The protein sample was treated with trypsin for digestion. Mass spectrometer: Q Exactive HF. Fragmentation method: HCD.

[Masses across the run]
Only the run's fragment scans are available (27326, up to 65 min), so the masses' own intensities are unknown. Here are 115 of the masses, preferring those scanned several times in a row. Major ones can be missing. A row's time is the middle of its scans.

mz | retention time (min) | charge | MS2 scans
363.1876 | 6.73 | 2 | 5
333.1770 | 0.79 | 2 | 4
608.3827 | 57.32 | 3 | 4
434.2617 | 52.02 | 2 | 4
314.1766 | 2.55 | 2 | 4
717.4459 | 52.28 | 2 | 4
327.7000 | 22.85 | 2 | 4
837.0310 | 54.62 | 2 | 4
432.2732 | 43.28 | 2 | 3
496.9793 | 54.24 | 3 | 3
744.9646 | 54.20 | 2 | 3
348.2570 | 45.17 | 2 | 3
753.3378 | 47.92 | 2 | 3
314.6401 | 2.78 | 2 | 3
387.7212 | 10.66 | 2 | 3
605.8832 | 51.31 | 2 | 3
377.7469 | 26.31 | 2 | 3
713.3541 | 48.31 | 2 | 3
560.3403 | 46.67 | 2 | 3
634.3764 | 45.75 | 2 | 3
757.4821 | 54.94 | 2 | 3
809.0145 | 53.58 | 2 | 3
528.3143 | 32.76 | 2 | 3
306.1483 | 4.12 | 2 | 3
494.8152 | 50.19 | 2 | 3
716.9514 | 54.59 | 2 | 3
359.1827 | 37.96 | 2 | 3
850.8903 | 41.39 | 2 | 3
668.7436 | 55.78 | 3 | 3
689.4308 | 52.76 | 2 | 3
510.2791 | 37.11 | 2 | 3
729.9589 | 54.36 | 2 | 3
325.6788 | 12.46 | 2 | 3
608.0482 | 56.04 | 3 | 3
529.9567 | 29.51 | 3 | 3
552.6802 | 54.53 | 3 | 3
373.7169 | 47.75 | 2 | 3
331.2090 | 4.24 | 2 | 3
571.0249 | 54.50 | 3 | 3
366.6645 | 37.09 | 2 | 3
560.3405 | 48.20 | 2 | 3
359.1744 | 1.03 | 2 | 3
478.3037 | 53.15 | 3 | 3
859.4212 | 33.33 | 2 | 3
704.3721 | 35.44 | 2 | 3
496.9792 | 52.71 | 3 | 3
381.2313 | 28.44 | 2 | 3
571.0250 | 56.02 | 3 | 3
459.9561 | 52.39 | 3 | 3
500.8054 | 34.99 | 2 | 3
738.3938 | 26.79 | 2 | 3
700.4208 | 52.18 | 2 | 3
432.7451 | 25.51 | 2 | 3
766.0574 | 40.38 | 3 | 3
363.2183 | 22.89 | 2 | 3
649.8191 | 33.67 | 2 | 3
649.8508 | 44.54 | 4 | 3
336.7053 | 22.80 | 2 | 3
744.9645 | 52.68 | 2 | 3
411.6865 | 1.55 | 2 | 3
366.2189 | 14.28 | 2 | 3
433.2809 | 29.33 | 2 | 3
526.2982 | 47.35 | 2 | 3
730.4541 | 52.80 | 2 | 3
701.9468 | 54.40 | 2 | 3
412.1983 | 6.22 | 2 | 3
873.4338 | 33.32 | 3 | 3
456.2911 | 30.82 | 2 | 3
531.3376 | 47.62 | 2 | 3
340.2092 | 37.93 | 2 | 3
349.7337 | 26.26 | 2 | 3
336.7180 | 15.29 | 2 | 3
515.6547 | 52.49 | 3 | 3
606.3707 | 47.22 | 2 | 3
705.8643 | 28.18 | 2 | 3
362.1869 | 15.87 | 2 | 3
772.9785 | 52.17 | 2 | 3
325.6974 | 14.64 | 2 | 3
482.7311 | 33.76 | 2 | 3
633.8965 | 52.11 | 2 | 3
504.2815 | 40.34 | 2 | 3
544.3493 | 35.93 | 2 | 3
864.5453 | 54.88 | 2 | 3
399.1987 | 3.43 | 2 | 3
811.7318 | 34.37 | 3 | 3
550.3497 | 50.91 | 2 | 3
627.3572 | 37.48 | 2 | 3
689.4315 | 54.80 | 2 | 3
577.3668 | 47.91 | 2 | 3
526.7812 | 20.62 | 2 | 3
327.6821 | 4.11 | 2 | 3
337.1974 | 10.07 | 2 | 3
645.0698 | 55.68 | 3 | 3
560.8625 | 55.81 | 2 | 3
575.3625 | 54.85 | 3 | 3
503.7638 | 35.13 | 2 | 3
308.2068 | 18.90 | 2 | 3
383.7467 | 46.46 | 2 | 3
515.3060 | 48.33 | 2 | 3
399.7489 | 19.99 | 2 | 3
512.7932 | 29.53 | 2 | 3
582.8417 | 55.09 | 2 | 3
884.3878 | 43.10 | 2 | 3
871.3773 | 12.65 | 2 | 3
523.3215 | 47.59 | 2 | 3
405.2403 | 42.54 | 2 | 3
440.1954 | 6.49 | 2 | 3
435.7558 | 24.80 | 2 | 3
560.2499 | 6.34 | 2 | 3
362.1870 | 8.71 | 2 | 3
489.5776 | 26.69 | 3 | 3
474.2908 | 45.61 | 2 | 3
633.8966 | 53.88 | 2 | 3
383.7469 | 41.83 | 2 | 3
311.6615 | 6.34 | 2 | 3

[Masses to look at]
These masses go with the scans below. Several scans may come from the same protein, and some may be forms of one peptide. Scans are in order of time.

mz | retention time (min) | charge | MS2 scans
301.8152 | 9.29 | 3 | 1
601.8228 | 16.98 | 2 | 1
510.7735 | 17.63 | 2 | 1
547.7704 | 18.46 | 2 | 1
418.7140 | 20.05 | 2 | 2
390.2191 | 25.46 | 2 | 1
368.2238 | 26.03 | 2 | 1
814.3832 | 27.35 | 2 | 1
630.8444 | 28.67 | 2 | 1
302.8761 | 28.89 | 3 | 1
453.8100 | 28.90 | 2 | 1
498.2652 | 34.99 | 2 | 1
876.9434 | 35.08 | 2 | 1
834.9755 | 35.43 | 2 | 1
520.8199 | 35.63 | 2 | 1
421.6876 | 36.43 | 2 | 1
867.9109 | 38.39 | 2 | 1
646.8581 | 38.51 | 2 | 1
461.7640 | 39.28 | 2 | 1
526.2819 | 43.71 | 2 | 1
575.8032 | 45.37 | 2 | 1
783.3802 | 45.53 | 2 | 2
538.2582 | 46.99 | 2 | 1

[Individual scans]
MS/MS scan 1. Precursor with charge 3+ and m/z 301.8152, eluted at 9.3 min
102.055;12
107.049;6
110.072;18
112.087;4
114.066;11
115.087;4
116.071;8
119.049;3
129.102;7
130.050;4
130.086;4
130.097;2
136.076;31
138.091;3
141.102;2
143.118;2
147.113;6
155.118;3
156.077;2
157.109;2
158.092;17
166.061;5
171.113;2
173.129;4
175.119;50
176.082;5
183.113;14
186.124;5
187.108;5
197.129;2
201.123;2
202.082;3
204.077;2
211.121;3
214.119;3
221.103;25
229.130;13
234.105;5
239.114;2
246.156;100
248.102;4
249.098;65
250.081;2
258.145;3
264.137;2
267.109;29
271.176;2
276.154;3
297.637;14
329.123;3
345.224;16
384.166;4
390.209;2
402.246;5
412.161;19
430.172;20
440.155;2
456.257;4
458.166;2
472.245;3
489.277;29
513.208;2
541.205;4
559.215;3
Assignments: y1 +R (175.119), y2 +A (246.156), y3 +V (345.224), b2 +EH (267.109), b3 +Y (430.172), b4 +E (559.215), y1-H2O (157.109), y1-NH3 (158.092), y2-NH3 (229.130), y4-H2O (456.257), b2-H2O (249.098), b3-H2O (412.161), b4-H2O (541.205), a1 (102.055), a2 (239.114), internal VA-CO (143.118), internal VA (171.113), immonium H (110.072), immonium R-NH3 (112.087), immonium Y (136.076)
Call: EHYEVAR
Confidence: very strong

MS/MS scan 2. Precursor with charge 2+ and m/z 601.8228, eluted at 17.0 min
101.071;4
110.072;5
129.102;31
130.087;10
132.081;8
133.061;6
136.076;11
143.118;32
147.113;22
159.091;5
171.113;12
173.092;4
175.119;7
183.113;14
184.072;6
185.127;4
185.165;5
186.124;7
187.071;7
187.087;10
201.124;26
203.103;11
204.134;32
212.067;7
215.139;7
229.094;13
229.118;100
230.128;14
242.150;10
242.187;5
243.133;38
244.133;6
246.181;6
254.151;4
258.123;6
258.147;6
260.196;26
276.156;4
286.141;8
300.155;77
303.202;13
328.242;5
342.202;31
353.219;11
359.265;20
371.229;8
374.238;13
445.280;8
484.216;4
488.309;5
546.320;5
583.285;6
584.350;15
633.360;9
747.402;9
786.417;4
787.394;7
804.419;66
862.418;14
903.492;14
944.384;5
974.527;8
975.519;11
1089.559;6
Assignments: y1 +K (147.113), y2 +G (204.134), y3 +V (303.202), y4 +A (374.238), y5 +A (445.280), y6 +T (546.320), y7 +S (633.360), y8 +N (747.402), y9 +G (804.419), y10 +V (903.492), y11 +A (974.527), y12 +D (1089.559), b2 +LD (229.118), b3 +A (300.155), y1-H2O (129.102), y1-NH3 (130.087), y2-H2O (186.124), y9-H2O (786.417), y9-NH3 (787.394), a2 (201.124), internal AV-CO (143.118), internal AV (171.113), internal TA (173.092), internal DA (187.071), internal AAV (242.150), internal DAV (286.141)
Call: LDAVGNSTAAVGK
Confidence: very strong

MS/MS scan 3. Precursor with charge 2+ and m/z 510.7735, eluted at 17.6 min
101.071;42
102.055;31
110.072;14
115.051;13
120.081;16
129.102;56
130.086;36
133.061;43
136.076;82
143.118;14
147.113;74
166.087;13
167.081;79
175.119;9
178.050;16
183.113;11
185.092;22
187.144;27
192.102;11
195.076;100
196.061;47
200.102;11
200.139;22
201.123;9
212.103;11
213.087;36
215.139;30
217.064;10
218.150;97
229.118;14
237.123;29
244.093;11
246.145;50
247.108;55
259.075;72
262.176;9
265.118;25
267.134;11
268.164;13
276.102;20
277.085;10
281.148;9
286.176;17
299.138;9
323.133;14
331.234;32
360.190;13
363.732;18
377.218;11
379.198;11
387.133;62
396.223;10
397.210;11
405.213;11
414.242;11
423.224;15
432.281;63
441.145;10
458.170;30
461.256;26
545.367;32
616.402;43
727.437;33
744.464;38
Assignments: y1 +K (147.113), y2 +A (218.150), y3 +I (331.234), y4 +T (432.281), y5 +I (545.367), y6 +A (616.402), y7 +Q (744.464), b2 +EM(+15.99) (277.085), y1-H2O (129.102), y1-NH3 (130.086), y2-H2O (200.139), y2-NH3 (201.123), y7-NH3 (727.437), y7-H2O(2+) (363.732), b2-CH4SO (213.087), b2-H2O (259.075), b3-H2O (387.133), b4-H2O (458.170), a1 (102.055), internal AIT-H2O (268.164), internal AIT (286.176), immonium Q (101.071)
Call: EM(+15.99)QAITIAK
Confidence: very strong

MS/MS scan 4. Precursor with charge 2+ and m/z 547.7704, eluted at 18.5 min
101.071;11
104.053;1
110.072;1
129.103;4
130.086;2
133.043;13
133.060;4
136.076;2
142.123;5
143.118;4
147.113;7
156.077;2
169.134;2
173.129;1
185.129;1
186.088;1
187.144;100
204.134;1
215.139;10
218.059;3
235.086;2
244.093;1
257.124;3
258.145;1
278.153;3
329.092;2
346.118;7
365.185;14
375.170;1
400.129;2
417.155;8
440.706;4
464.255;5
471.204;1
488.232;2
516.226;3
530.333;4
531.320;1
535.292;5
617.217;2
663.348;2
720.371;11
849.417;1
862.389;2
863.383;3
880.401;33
Assignments: y1 +K (147.113), y2 +M (278.153), y3 +S (365.185), y4 +V (464.255), y5 +A (535.292), y6 +Q (663.348), y7 +G (720.371), y8 +C(+57.02) (880.401), y8(2+) (440.706), b2 +TI (215.139), b3 +C(+57.02) (375.170), y1-H2O (129.103), y1-NH3 (130.086), y8-H2O (862.389), y8-NH3 (863.383), a2 (187.144), internal GQ (186.088), internal C(+57.02)G (218.059), internal GQA (257.124), internal AVS (258.145), internal C(+57.02)GQ (346.118), internal C(+57.02)GQA (417.155), immonium Q (101.071), immonium M (104.053), immonium C(cam) (133.043)
Call: TIC(+57.02)GQAVSMK
Confidence: very strong

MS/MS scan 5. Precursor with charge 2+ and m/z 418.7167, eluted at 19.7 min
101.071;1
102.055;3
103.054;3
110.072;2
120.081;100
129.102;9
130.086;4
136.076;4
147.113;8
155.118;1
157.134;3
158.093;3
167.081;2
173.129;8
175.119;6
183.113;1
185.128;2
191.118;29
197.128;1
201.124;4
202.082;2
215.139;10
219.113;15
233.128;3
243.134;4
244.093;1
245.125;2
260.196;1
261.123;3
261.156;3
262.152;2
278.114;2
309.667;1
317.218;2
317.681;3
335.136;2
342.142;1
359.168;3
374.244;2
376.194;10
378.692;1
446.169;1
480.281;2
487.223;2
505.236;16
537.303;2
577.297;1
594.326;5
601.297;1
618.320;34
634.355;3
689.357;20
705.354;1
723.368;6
Assignments: y1 +R (175.119), y2 +S (262.152), y3 +N (376.194), y4 +E (505.236), y5 +L (618.320), y5(2+) (309.667), y6 +A (689.357), b2 +FA (219.113), y1-NH3 (158.093), y2-NH3 (245.125), y3-NH3 (359.168), y4-H2O (487.223), y5-NH3 (601.297), a2 (191.118), internal AL-CO (157.134), internal AL (185.128), internal NS (202.082), internal LE-CO (215.139), internal LE (243.134), internal EN (244.093), immonium E (102.055), immonium F (120.081)
Call: FALENSR
Confidence: very strong

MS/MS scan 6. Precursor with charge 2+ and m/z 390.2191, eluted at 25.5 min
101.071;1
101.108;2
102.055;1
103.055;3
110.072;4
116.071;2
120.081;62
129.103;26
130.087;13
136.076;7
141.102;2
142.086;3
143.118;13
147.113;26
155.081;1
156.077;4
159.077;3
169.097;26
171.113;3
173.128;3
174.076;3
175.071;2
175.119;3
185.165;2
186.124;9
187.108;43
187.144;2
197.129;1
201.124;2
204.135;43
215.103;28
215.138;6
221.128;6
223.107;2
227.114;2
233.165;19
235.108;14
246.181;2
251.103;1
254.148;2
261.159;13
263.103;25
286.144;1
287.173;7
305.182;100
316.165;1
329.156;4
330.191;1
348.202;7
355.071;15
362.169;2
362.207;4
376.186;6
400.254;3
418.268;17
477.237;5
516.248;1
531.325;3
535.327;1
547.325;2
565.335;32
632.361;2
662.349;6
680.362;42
Assignments: y1 +K (147.113), y2 +G (204.135), y3 +T (305.182), y4 +I (418.268), y5 +F (565.335), y6 +D (680.362), b2 +VD (215.103), b3 +F (362.169), y1-H2O (129.103), y1-NH3 (130.087), y2-H2O (186.124), y3-H2O (287.173), y4-H2O (400.254), y4-NH3(2+) (201.124), y5-H2O (547.325), y6-H2O (662.349), a2 (187.108), internal TG (159.077), internal IT-CO (187.144), internal IT-H2O (197.129), internal IT (215.138), internal FI-CO (233.165), internal DF-CO (235.108), internal FI (261.159), internal DF (263.103), internal FIT (362.207), internal DFI (376.186), internal DFIT (477.237), immonium K (101.108), immonium F (120.081)
Call: VDFITGK
Confidence: very strong

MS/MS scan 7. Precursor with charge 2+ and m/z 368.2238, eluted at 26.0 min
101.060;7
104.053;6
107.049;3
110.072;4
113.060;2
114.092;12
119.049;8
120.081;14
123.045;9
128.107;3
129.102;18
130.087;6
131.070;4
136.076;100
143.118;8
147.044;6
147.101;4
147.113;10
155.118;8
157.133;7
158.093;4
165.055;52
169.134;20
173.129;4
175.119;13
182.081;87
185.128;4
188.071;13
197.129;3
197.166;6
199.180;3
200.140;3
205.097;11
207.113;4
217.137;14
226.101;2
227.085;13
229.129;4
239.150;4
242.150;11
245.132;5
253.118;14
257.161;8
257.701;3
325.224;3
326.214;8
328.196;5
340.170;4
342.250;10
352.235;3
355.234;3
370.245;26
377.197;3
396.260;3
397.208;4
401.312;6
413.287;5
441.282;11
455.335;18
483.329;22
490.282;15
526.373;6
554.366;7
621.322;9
Assignments: y1 +Y (182.081), y2 +A (253.118), b3 +KGA (257.161), b4 +L (370.245), b5 +I (483.329), b6 +A (554.366), b3-H2O (239.150), b4-H2O (352.235), a4 (342.250), a5 (455.335), a6 (526.373), internal GAL (242.150), internal GALI (355.234), immonium Y (136.076)
Call: KGALIAY
Confidence: strong

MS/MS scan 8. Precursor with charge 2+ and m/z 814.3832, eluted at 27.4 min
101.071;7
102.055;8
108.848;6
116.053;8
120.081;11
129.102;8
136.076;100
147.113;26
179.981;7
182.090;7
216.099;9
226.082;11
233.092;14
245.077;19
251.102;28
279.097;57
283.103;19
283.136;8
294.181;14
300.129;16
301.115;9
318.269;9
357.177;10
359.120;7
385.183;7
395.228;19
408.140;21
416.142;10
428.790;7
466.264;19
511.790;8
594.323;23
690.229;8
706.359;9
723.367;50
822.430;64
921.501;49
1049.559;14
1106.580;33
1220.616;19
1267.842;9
Assignments: y1 +K (147.113), y2 +F (294.181), y3 +T (395.228), y4 +A (466.264), y5 +Q (594.323), y6 +E (723.367), y7 +V (822.430), y8 +V (921.501), y9 +Q (1049.559), y10 +G (1106.580), y11 +N (1220.616), b2 +YD (279.097), b3 +E (408.140), y1-H2O (129.102), b6-NH3 (690.229), a2 (251.102), internal DE (245.077), internal ENG-H2O (283.103), internal NGQ (300.129), internal ENG (301.115), internal VEQ (357.177), internal DEN (359.120), internal DENG (416.142), immonium Q (101.071), immonium E (102.055), immonium F (120.081), immonium Y (136.076)
Call: YDENGQVVEQATFK
Confidence: very strong

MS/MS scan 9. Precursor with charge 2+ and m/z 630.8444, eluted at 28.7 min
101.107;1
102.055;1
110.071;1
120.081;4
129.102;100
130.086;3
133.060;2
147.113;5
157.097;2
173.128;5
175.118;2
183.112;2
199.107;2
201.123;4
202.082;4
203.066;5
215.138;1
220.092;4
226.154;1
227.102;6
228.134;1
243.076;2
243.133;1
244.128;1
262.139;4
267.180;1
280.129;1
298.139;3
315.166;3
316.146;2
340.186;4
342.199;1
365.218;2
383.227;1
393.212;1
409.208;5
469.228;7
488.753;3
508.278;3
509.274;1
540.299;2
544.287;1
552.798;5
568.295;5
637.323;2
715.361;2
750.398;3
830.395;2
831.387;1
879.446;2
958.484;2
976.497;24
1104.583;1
Assignments: y1 +K (147.113), y2 +D (262.139), y3 +F (409.208), y4 +V (508.278), y5 +E (637.323), y6 +I (750.398), y7 +E (879.446), y8 +P (976.497), y8(2+) (488.753), y9 +K (1104.583), y9(2+) (552.798), b2 +GV (157.097), y1-NH3 (130.086), y2-H2O (244.128), y8-H2O (958.484), y9-NH3(2+) (544.287), b3-H2O (267.180), b4-NH3 (365.218), a2 (129.102), internal PE-CO (199.107), internal EI-CO (215.138), internal KP (226.154), internal PE (227.102), internal EI (243.133), internal PEI (340.186), internal IEV (342.199), internal PEIE (469.228), internal PEIEV (568.295), internal PEIEVF (715.361), immonium K (101.107), immonium E (102.055), immonium F (120.081)
Call: GVKPEIEVFDK
Confidence: very strong

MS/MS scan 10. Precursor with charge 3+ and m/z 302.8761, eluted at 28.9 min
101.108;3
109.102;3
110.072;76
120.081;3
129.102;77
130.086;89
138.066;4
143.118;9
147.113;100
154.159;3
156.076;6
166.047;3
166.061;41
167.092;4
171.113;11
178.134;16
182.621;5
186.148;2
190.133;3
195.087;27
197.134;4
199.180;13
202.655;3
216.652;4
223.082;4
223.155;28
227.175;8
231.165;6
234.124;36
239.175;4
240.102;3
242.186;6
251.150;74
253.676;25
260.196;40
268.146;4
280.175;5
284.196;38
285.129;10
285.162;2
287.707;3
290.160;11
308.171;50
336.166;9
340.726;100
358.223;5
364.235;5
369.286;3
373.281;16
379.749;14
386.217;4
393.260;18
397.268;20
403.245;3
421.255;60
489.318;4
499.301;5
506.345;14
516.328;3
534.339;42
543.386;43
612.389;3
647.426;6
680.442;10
Assignments: y1 +K (147.113), y2 +L (260.196), y3 +L (373.281), y5 +GI (543.386), y6 +H (680.442), y6(2+) (340.726), y7(2+) +L (397.268), b2 +IL (227.175), b3 +H (364.235), b3(2+) (182.621), b4 +G (421.255), b5 +I (534.339), b6 +L (647.426), y1-H2O (129.102), y1-NH3 (130.086), y2-H2O (242.186), b4-H2O (403.245), b5-H2O (516.328), a2 (199.180), a4 (393.260), a5 (506.345), internal GI-CO (143.118), internal HG-CO (167.092), internal GI (171.113), internal HG (195.087), internal LH-CO (223.155), internal LH (251.150), internal GIL (284.196), internal LHG (308.171), immonium K (101.108), immonium H (110.072)
Call: ILHGILLK
Confidence: very strong

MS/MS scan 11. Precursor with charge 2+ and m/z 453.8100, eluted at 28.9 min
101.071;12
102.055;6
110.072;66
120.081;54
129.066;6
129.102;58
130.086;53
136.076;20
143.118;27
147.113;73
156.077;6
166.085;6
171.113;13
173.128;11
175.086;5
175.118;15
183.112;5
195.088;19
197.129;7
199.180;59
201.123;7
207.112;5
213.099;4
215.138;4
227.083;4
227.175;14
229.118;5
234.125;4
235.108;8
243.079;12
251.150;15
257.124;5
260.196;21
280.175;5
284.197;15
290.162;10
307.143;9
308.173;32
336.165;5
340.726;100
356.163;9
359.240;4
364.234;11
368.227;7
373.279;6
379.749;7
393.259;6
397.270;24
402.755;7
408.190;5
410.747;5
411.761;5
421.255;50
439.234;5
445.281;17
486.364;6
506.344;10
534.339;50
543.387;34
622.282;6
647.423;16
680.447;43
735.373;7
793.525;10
Same neutral mass as scan 10, at another charge and at about the same time. Recurring here: that scan's b6, y1, y2, y3, y5, y6, y6(2+) and y7(2+).
Assignments: y1 +K (147.113), y2 +L (260.196), y3 +L (373.279), y4 +I (486.364), y5 +G (543.387), y6 +H (680.447), y6(2+) (340.726), y7 +L (793.525), y7(2+) (397.270), b2 +IL (227.175), b3 +H (364.234), b4 +G (421.255), b5 +I (534.339), b6 +L (647.423), y1-H2O (129.102), y1-NH3 (130.086), a2 (199.180), a4 (393.259), a5 (506.344), internal GI-CO (143.118), internal GI (171.113), internal HG (195.088), internal LH (251.150), internal GIL (284.197), internal LHG (308.173), immonium H (110.072)
Call: ILHGILLK
Confidence: very strong

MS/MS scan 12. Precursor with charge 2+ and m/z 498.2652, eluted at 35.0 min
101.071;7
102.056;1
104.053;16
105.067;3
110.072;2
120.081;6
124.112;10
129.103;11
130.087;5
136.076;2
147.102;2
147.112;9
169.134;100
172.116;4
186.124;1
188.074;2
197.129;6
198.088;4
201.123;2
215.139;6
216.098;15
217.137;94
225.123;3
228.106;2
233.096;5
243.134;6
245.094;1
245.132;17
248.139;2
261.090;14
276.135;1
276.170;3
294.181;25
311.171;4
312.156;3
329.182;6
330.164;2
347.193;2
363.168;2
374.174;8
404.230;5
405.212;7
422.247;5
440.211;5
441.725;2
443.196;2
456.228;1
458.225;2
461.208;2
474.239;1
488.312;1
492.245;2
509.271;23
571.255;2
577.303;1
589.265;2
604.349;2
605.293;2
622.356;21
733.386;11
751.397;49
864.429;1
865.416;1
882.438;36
Assignments: y1 +K (147.112), y2 +F (294.181), y4 +SQ (509.271), y5 +L (622.356), y6 +E (751.397), y7 +M (882.438), y7(2+) (441.725), b2 +IM (245.132), b3 +E (374.174), y1-H2O (129.103), y1-NH3 (130.087), y2-H2O (276.170), y3-H2O (404.230), y3-NH3 (405.212), y4-NH3 (492.245), y5-H2O (604.349), y6-H2O (733.386), y7-H2O (864.429), y7-NH3 (865.416), a2 (217.137), internal SQ-H2O (198.088), internal LS (201.123), internal EL-CO (215.139), internal SQ (216.098), internal EL-H2O (225.123), internal ME-CO (233.096), internal EL (243.134), internal QF-CO (248.139), internal ME (261.090), internal QF (276.135), internal LSQ-H2O (311.171), internal ELS-H2O (312.156), internal LSQ (329.182), internal ELS (330.164), internal SQF (363.168), internal ELSQ (458.225), internal MELS (461.208), immonium Q (101.071), immonium E (102.056), immonium M (104.053), immonium F (120.081)
Call: IMELSQFK
Confidence: very strong

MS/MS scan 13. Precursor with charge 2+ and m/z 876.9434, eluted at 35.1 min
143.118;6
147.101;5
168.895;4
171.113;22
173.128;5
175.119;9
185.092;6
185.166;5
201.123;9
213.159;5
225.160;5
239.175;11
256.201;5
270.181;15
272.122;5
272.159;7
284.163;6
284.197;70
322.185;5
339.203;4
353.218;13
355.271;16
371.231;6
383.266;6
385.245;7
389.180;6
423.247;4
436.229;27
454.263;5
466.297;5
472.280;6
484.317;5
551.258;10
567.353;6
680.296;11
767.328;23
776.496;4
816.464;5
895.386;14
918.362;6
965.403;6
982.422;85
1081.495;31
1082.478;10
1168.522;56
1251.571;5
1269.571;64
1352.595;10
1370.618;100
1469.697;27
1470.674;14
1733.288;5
Assignments: y1 +R (175.119), y2 +F (322.185), y3 +N (436.229), y4 +D (551.258), y5 +E (680.296), y6 +S (767.328), y7 +Q (895.386), y8 +S (982.422), y9 +V (1081.495), y10 +S (1168.522), y11 +T (1269.571), y12 +T (1370.618), y13 +V (1469.697), b2 +IG (171.113), b3 +I (284.197), b4 +V (383.266), b5 +T (484.317), y8-NH3 (965.403), y11-H2O (1251.571), y12-H2O (1352.595), b5-H2O (466.297), b6-H2O (567.353), a2 (143.118), a3 (256.201), a4 (355.271), internal VT-CO (173.128), internal IV-CO (185.166), internal VT (201.123), internal IV (213.159), internal GIV (270.181), internal GIVT (371.231)
Call: IGIVTTSVSQSEDNFR
Confidence: very strong

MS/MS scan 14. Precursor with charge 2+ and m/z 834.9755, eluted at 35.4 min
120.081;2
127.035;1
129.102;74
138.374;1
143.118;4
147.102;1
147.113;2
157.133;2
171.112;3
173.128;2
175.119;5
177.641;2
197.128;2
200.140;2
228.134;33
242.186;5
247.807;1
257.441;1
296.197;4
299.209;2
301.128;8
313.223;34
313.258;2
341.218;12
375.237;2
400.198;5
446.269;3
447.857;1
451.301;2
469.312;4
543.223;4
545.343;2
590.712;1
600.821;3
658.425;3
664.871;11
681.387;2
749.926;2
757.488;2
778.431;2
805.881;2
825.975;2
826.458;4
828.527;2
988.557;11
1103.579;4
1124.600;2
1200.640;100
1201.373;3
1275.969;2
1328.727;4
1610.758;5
Assignments: y1 +R (175.119), y3 +TV (375.237), y4 +A (446.269), y5 +V (545.343), y6 +I (658.425), y7 +V (757.488), y8 +A (828.527), y9 +C(+57.02) (988.557), y10 +D (1103.579), y11 +P (1200.640), y11(2+) (600.821), y12 +K (1328.727), y12(2+) (664.871), y14(2+) +GL (749.926), y15(2+) +G (778.431), b2 +LG (171.112), b3 +G (228.134), b4 +L (341.218), b5 +K (469.312), b7 +PD (681.387), b11 (1124.600), b5-H2O (451.301), a2 (143.118), a3 (200.140), a4 (313.223), p-H2O(2+) (825.975), p-NH3(2+) (826.458), internal LK (242.186), internal GLK (299.209), internal PDC(+57.02)AV (543.223)
Call: LGGLKPDC(+57.02)AVIVATVR
Confidence: very strong

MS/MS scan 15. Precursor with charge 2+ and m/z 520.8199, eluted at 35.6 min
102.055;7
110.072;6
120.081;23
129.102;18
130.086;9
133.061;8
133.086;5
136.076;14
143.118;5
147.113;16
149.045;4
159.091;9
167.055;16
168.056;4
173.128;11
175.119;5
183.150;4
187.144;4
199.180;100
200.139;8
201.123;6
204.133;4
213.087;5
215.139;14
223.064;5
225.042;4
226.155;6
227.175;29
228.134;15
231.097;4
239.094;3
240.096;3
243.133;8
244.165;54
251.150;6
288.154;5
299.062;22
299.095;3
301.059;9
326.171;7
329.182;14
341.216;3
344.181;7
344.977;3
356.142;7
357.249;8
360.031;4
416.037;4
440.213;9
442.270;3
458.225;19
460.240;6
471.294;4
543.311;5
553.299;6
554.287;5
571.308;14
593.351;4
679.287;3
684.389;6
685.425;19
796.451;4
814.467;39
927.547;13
Assignments: y1 +K (147.113), y2 +P (244.165), y3 +I (357.249), y4 +N (471.294), y6 +TL (685.425), y7 +E (814.467), y8 +L (927.547), b2 +IL (227.175), b6 (684.389), y1-H2O (129.102), y1-NH3 (130.086), y2-H2O (226.155), y7-H2O (796.451), a2 (199.180), internal TL-CO (187.144), internal LN-CO (200.139), internal ET-H2O (213.087), internal TL (215.139), internal LN (228.134), internal ET (231.097), internal LE (243.133), internal LET-H2O (326.171), internal TLN (329.182), internal LNI (341.216), internal LET (344.181), internal ETLN (458.225), immonium E (102.055)
Call: ILETLNIPK
Confidence: very strong

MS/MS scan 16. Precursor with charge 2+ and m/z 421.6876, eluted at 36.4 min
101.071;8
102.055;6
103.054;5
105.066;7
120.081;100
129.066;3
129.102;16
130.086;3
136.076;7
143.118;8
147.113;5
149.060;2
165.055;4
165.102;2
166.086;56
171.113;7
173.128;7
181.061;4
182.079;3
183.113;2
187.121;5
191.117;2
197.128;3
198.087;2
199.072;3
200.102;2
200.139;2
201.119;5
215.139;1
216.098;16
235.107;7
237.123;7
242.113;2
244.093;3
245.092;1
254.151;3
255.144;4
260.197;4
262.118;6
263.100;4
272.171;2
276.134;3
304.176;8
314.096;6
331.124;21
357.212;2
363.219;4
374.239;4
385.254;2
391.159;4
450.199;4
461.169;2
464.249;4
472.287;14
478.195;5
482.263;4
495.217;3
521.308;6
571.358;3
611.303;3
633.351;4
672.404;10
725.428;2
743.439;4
Assignments: y1 +F (166.086), y2 +A (237.123), b2 +SQ (216.098), b3 +D (331.124), b4 +F (478.195), b2-H2O (198.087), b2-NH3 (199.072), b3-NH3 (314.096), b4-NH3 (461.169), a4 (450.199), internal QA (200.102), internal DF-CO (235.107), internal QD (244.093), internal DF (263.100), internal FQ (276.134), internal QDF (391.159), immonium Q (101.071), immonium F (120.081)
Call: SQDFQAF
Confidence: strong

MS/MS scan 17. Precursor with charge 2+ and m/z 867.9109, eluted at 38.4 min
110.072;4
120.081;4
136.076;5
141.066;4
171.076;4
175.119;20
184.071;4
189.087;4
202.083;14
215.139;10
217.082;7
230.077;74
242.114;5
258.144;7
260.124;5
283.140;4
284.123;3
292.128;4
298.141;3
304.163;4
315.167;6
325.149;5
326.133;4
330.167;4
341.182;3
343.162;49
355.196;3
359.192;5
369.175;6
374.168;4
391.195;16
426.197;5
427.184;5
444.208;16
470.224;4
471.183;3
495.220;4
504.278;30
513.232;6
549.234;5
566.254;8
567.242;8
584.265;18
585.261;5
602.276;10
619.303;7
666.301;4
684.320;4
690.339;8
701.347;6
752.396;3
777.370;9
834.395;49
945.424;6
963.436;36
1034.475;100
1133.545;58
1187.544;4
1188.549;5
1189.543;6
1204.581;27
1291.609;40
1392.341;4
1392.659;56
Assignments: y1 +R (175.119), y2 +E (304.163), y3 +S (391.195), y4 +I (504.278), y5 +D (619.303), y6 +A (690.339), y7 +S (777.370), y8 +G (834.395), y9 +E (963.436), y10 +A (1034.475), y11 +V (1133.545), y12 +A (1204.581), y13 +S (1291.609), y14 +T (1392.659), b2 +ND (230.077), b3 +I (343.162), b4 +T (444.208), b6 +SA (602.276), b7 +V (701.347), y3-NH3 (374.168), y9-H2O (945.424), y12-NH3 (1187.544), b3-H2O (325.149), b3-NH3 (326.133), b4-H2O (426.197), b4-NH3 (427.184), b5-H2O (513.232), b6-H2O (584.265), b7-NH3 (684.320), a2 (202.083), a3 (315.167), internal TS-H2O (171.076), internal TS (189.087), internal IT (215.139), internal SE (217.082), internal TSA-H2O (242.114), internal SAV (258.144), internal TSA (260.124), internal DIT (330.167), internal TSAV (359.192), y12-NH3 iso1 (1188.549), y12-NH3 iso2 (1189.543)
Call: NDITSAVAEGSADISER
Confidence: very strong

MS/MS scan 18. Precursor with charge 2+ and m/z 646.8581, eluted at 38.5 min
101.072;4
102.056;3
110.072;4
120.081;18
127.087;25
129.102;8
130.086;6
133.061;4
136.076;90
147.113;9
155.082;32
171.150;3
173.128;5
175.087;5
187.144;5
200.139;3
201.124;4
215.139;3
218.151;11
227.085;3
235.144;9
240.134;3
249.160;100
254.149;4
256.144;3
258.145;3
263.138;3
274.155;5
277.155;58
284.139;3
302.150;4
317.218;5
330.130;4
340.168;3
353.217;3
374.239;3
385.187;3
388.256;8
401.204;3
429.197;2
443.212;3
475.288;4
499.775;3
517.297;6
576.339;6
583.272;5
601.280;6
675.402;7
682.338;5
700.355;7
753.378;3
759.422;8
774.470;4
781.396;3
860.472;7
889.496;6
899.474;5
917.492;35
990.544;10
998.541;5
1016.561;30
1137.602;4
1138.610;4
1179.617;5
Assignments: y1 +K (147.113), y2 +A (218.151), y3 +V (317.218), y4 +A (388.256), y5 +E (517.297), y7 +IE (759.422), y8 +T (860.472), y9 +G (917.492), y10 +V (1016.561), y11 +Y (1179.617), b2 +LY (277.155), y1-H2O (129.102), y1-NH3 (130.086), y2-H2O (200.139), y2-NH3 (201.124), y9-H2O (899.474), y10-H2O(2+) (499.775), a2 (249.160), internal TI-CO (187.144), internal TI (215.139), internal YV-CO (235.144), internal VGT-H2O (240.134), internal VGT (258.145), internal YV (263.138), internal EEA (330.130), internal GTIE (401.204), internal EEAV (429.197), internal IEEA (443.212), immonium E (102.056), immonium Y (136.076)
Call: LYVGTIEEAVAK
Confidence: very strong

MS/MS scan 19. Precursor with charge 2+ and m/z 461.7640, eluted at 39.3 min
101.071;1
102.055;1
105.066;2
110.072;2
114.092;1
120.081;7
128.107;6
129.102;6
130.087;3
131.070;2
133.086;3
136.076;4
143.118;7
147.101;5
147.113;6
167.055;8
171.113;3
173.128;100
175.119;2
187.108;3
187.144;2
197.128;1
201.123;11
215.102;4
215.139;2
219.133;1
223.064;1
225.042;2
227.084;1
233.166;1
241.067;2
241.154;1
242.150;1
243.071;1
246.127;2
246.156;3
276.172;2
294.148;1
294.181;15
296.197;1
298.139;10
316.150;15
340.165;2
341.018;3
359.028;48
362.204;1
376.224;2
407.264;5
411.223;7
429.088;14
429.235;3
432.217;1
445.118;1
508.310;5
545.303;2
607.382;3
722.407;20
Assignments: y1 +K (147.113), y2 +F (294.181), y3 +I (407.264), y4 +T (508.310), y5 +V (607.382), y6 +D (722.407), b2 +SI (201.123), b3 +D (316.150), y1-H2O (129.102), y1-NH3 (130.087), y2-H2O (276.172), b3-H2O (298.139), a2 (173.128), internal DV-CO (187.108), internal TI-CO (187.144), internal TI-H2O (197.128), internal DV (215.102), internal TI (215.139), internal TIF (362.204), internal IDVT (429.235), immonium F (120.081)
Call: SIDVTIFK
Confidence: very strong

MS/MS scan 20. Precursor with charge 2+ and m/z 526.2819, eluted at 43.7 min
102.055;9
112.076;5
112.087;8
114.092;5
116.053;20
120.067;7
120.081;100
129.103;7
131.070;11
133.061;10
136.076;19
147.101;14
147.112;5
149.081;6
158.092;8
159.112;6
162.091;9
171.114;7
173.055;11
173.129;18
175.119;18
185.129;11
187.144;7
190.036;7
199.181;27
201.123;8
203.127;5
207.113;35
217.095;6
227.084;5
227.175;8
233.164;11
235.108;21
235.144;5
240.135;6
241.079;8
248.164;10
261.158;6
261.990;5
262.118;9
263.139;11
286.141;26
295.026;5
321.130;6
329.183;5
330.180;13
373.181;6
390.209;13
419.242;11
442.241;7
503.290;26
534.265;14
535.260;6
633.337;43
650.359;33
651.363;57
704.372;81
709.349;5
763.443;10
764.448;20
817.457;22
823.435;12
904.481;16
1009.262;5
Assignments: y2 +PF (263.139), y3 +R (419.242), y4 +D (534.265), y5 +V (633.337), y6 +A (704.372), y7 +I (817.457), y8 +S (904.481), b2 +FS (235.108), b2-H2O (217.095), b3-H2O (330.180), a2 (207.113), internal AVD (286.141), internal AVDR (442.241), immonium R-NH3 (112.087), immonium F (120.081)
Call: FSIAVDRPF
Confidence: very strong

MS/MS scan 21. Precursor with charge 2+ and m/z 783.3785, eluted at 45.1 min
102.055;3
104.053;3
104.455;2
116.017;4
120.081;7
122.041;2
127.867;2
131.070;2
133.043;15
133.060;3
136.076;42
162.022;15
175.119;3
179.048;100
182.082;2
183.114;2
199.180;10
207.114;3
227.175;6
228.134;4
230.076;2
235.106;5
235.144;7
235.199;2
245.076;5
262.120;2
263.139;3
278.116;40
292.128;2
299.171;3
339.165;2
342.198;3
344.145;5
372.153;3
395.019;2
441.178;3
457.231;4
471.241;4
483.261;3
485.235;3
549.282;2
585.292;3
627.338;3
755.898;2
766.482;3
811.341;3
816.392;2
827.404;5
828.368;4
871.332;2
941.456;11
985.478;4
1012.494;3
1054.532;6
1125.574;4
Assignments: y1 +C(+57.02) (179.048), y2 +V (278.116), y3 +Y (441.178), b2 +LI (227.175), b3 +D (342.198), b4 +E (471.241), b6 +VG (627.338), b8 +AE (827.404), b9 +N (941.456), b10 +I (1054.532), b11 +A (1125.574), a2 (199.180), internal AY-CO (207.114), internal NI (228.134), internal AY (235.106), internal YV-CO (235.144), internal DE (245.076), internal YV (263.139), internal NIA (299.171), internal DEV (344.145), internal GAEN (372.153), internal IDEV (457.231), immonium E (102.055), immonium C(cam) (133.043), immonium Y (136.076)
Call: LIDEVGAENIAYVC(+57.02)
Confidence: very strong

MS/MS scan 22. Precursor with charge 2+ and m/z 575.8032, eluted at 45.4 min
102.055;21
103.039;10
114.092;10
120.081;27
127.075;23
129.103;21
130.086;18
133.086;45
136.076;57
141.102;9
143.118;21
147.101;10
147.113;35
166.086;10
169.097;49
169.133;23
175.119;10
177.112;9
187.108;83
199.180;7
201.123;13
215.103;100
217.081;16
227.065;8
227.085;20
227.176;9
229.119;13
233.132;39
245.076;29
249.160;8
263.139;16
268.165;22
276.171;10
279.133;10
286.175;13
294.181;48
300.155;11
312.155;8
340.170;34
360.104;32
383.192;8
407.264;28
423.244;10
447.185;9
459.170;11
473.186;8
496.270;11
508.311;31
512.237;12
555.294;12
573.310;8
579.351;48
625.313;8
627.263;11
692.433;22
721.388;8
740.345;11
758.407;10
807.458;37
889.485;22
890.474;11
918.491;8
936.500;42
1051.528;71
Assignments: y1 +K (147.113), y2 +F (294.181), y3 +L (407.264), y4 +T (508.311), y5 +A (579.351), y6 +I (692.433), y7 +D (807.458), y8 +E (936.500), y9 +D (1051.528), b2 +VD (215.103), b4 +ED (459.170), y1-H2O (129.103), y1-NH3 (130.086), y2-H2O (276.171), y8-H2O (918.491), a2 (187.108), internal DI-CO (201.123), internal DE-CO (217.081), internal DE-H2O (227.065), internal DI (229.119), internal DE (245.076), internal IAT-H2O (268.165), internal IAT (286.175), internal DIA (300.155), internal DED (360.104), internal DEDI (473.186), immonium E (102.055), immonium F (120.081)
Call: VDEDIATLFK
Confidence: very strong

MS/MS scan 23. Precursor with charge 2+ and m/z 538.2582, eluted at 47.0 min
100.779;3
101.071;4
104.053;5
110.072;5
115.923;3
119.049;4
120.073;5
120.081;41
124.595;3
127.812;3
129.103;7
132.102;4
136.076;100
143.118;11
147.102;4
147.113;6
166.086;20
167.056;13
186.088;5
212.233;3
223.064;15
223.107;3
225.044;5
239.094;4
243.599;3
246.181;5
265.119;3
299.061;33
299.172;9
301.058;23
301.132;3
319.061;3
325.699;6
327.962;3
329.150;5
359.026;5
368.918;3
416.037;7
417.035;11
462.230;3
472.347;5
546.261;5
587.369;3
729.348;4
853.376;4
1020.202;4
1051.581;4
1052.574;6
Assignments: y1 +F (166.086), y2 +Y (329.150), b2 +QG (186.088), b3 +I (299.172), b4 +Y (462.230), b5-NH3 (546.261), a1 (101.071), internal YT (265.119), immonium F (120.081), immonium Y (136.076)
Call: QGIYTPSYF
Confidence: weak

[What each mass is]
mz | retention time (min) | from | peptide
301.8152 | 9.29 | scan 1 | EHYEVAR
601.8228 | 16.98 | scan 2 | LDAVGNSTAAVGK
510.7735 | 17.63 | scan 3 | EM(+15.99)QAITIAK
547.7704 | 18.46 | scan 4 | TIC(+57.02)GQAVSMK
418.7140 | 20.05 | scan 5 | FALENSR
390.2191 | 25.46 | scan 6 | VDFITGK
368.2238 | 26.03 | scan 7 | KGALIAY
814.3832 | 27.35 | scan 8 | YDENGQVVEQATFK
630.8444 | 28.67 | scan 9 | GVKPEIEVFDK
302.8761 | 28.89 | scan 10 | ILHGILLK
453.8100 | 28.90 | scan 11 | ILHGILLK
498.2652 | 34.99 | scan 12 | IMELSQFK
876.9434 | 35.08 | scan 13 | IGIVTTSVSQSEDNFR
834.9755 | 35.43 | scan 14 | LGGLKPDC(+57.02)AVIVATVR
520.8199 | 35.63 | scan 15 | ILETLNIPK
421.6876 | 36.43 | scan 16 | SQDFQAF
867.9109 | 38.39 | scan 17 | NDITSAVAEGSADISER
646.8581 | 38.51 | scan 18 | LYVGTIEEAVAK
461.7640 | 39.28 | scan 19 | SIDVTIFK
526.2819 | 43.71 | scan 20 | FSIAVDRPF
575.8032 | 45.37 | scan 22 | VDEDIATLFK
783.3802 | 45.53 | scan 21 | LIDEVGAENIAYVC(+57.02)
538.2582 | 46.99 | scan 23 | QGIYTPSYF (uncertain)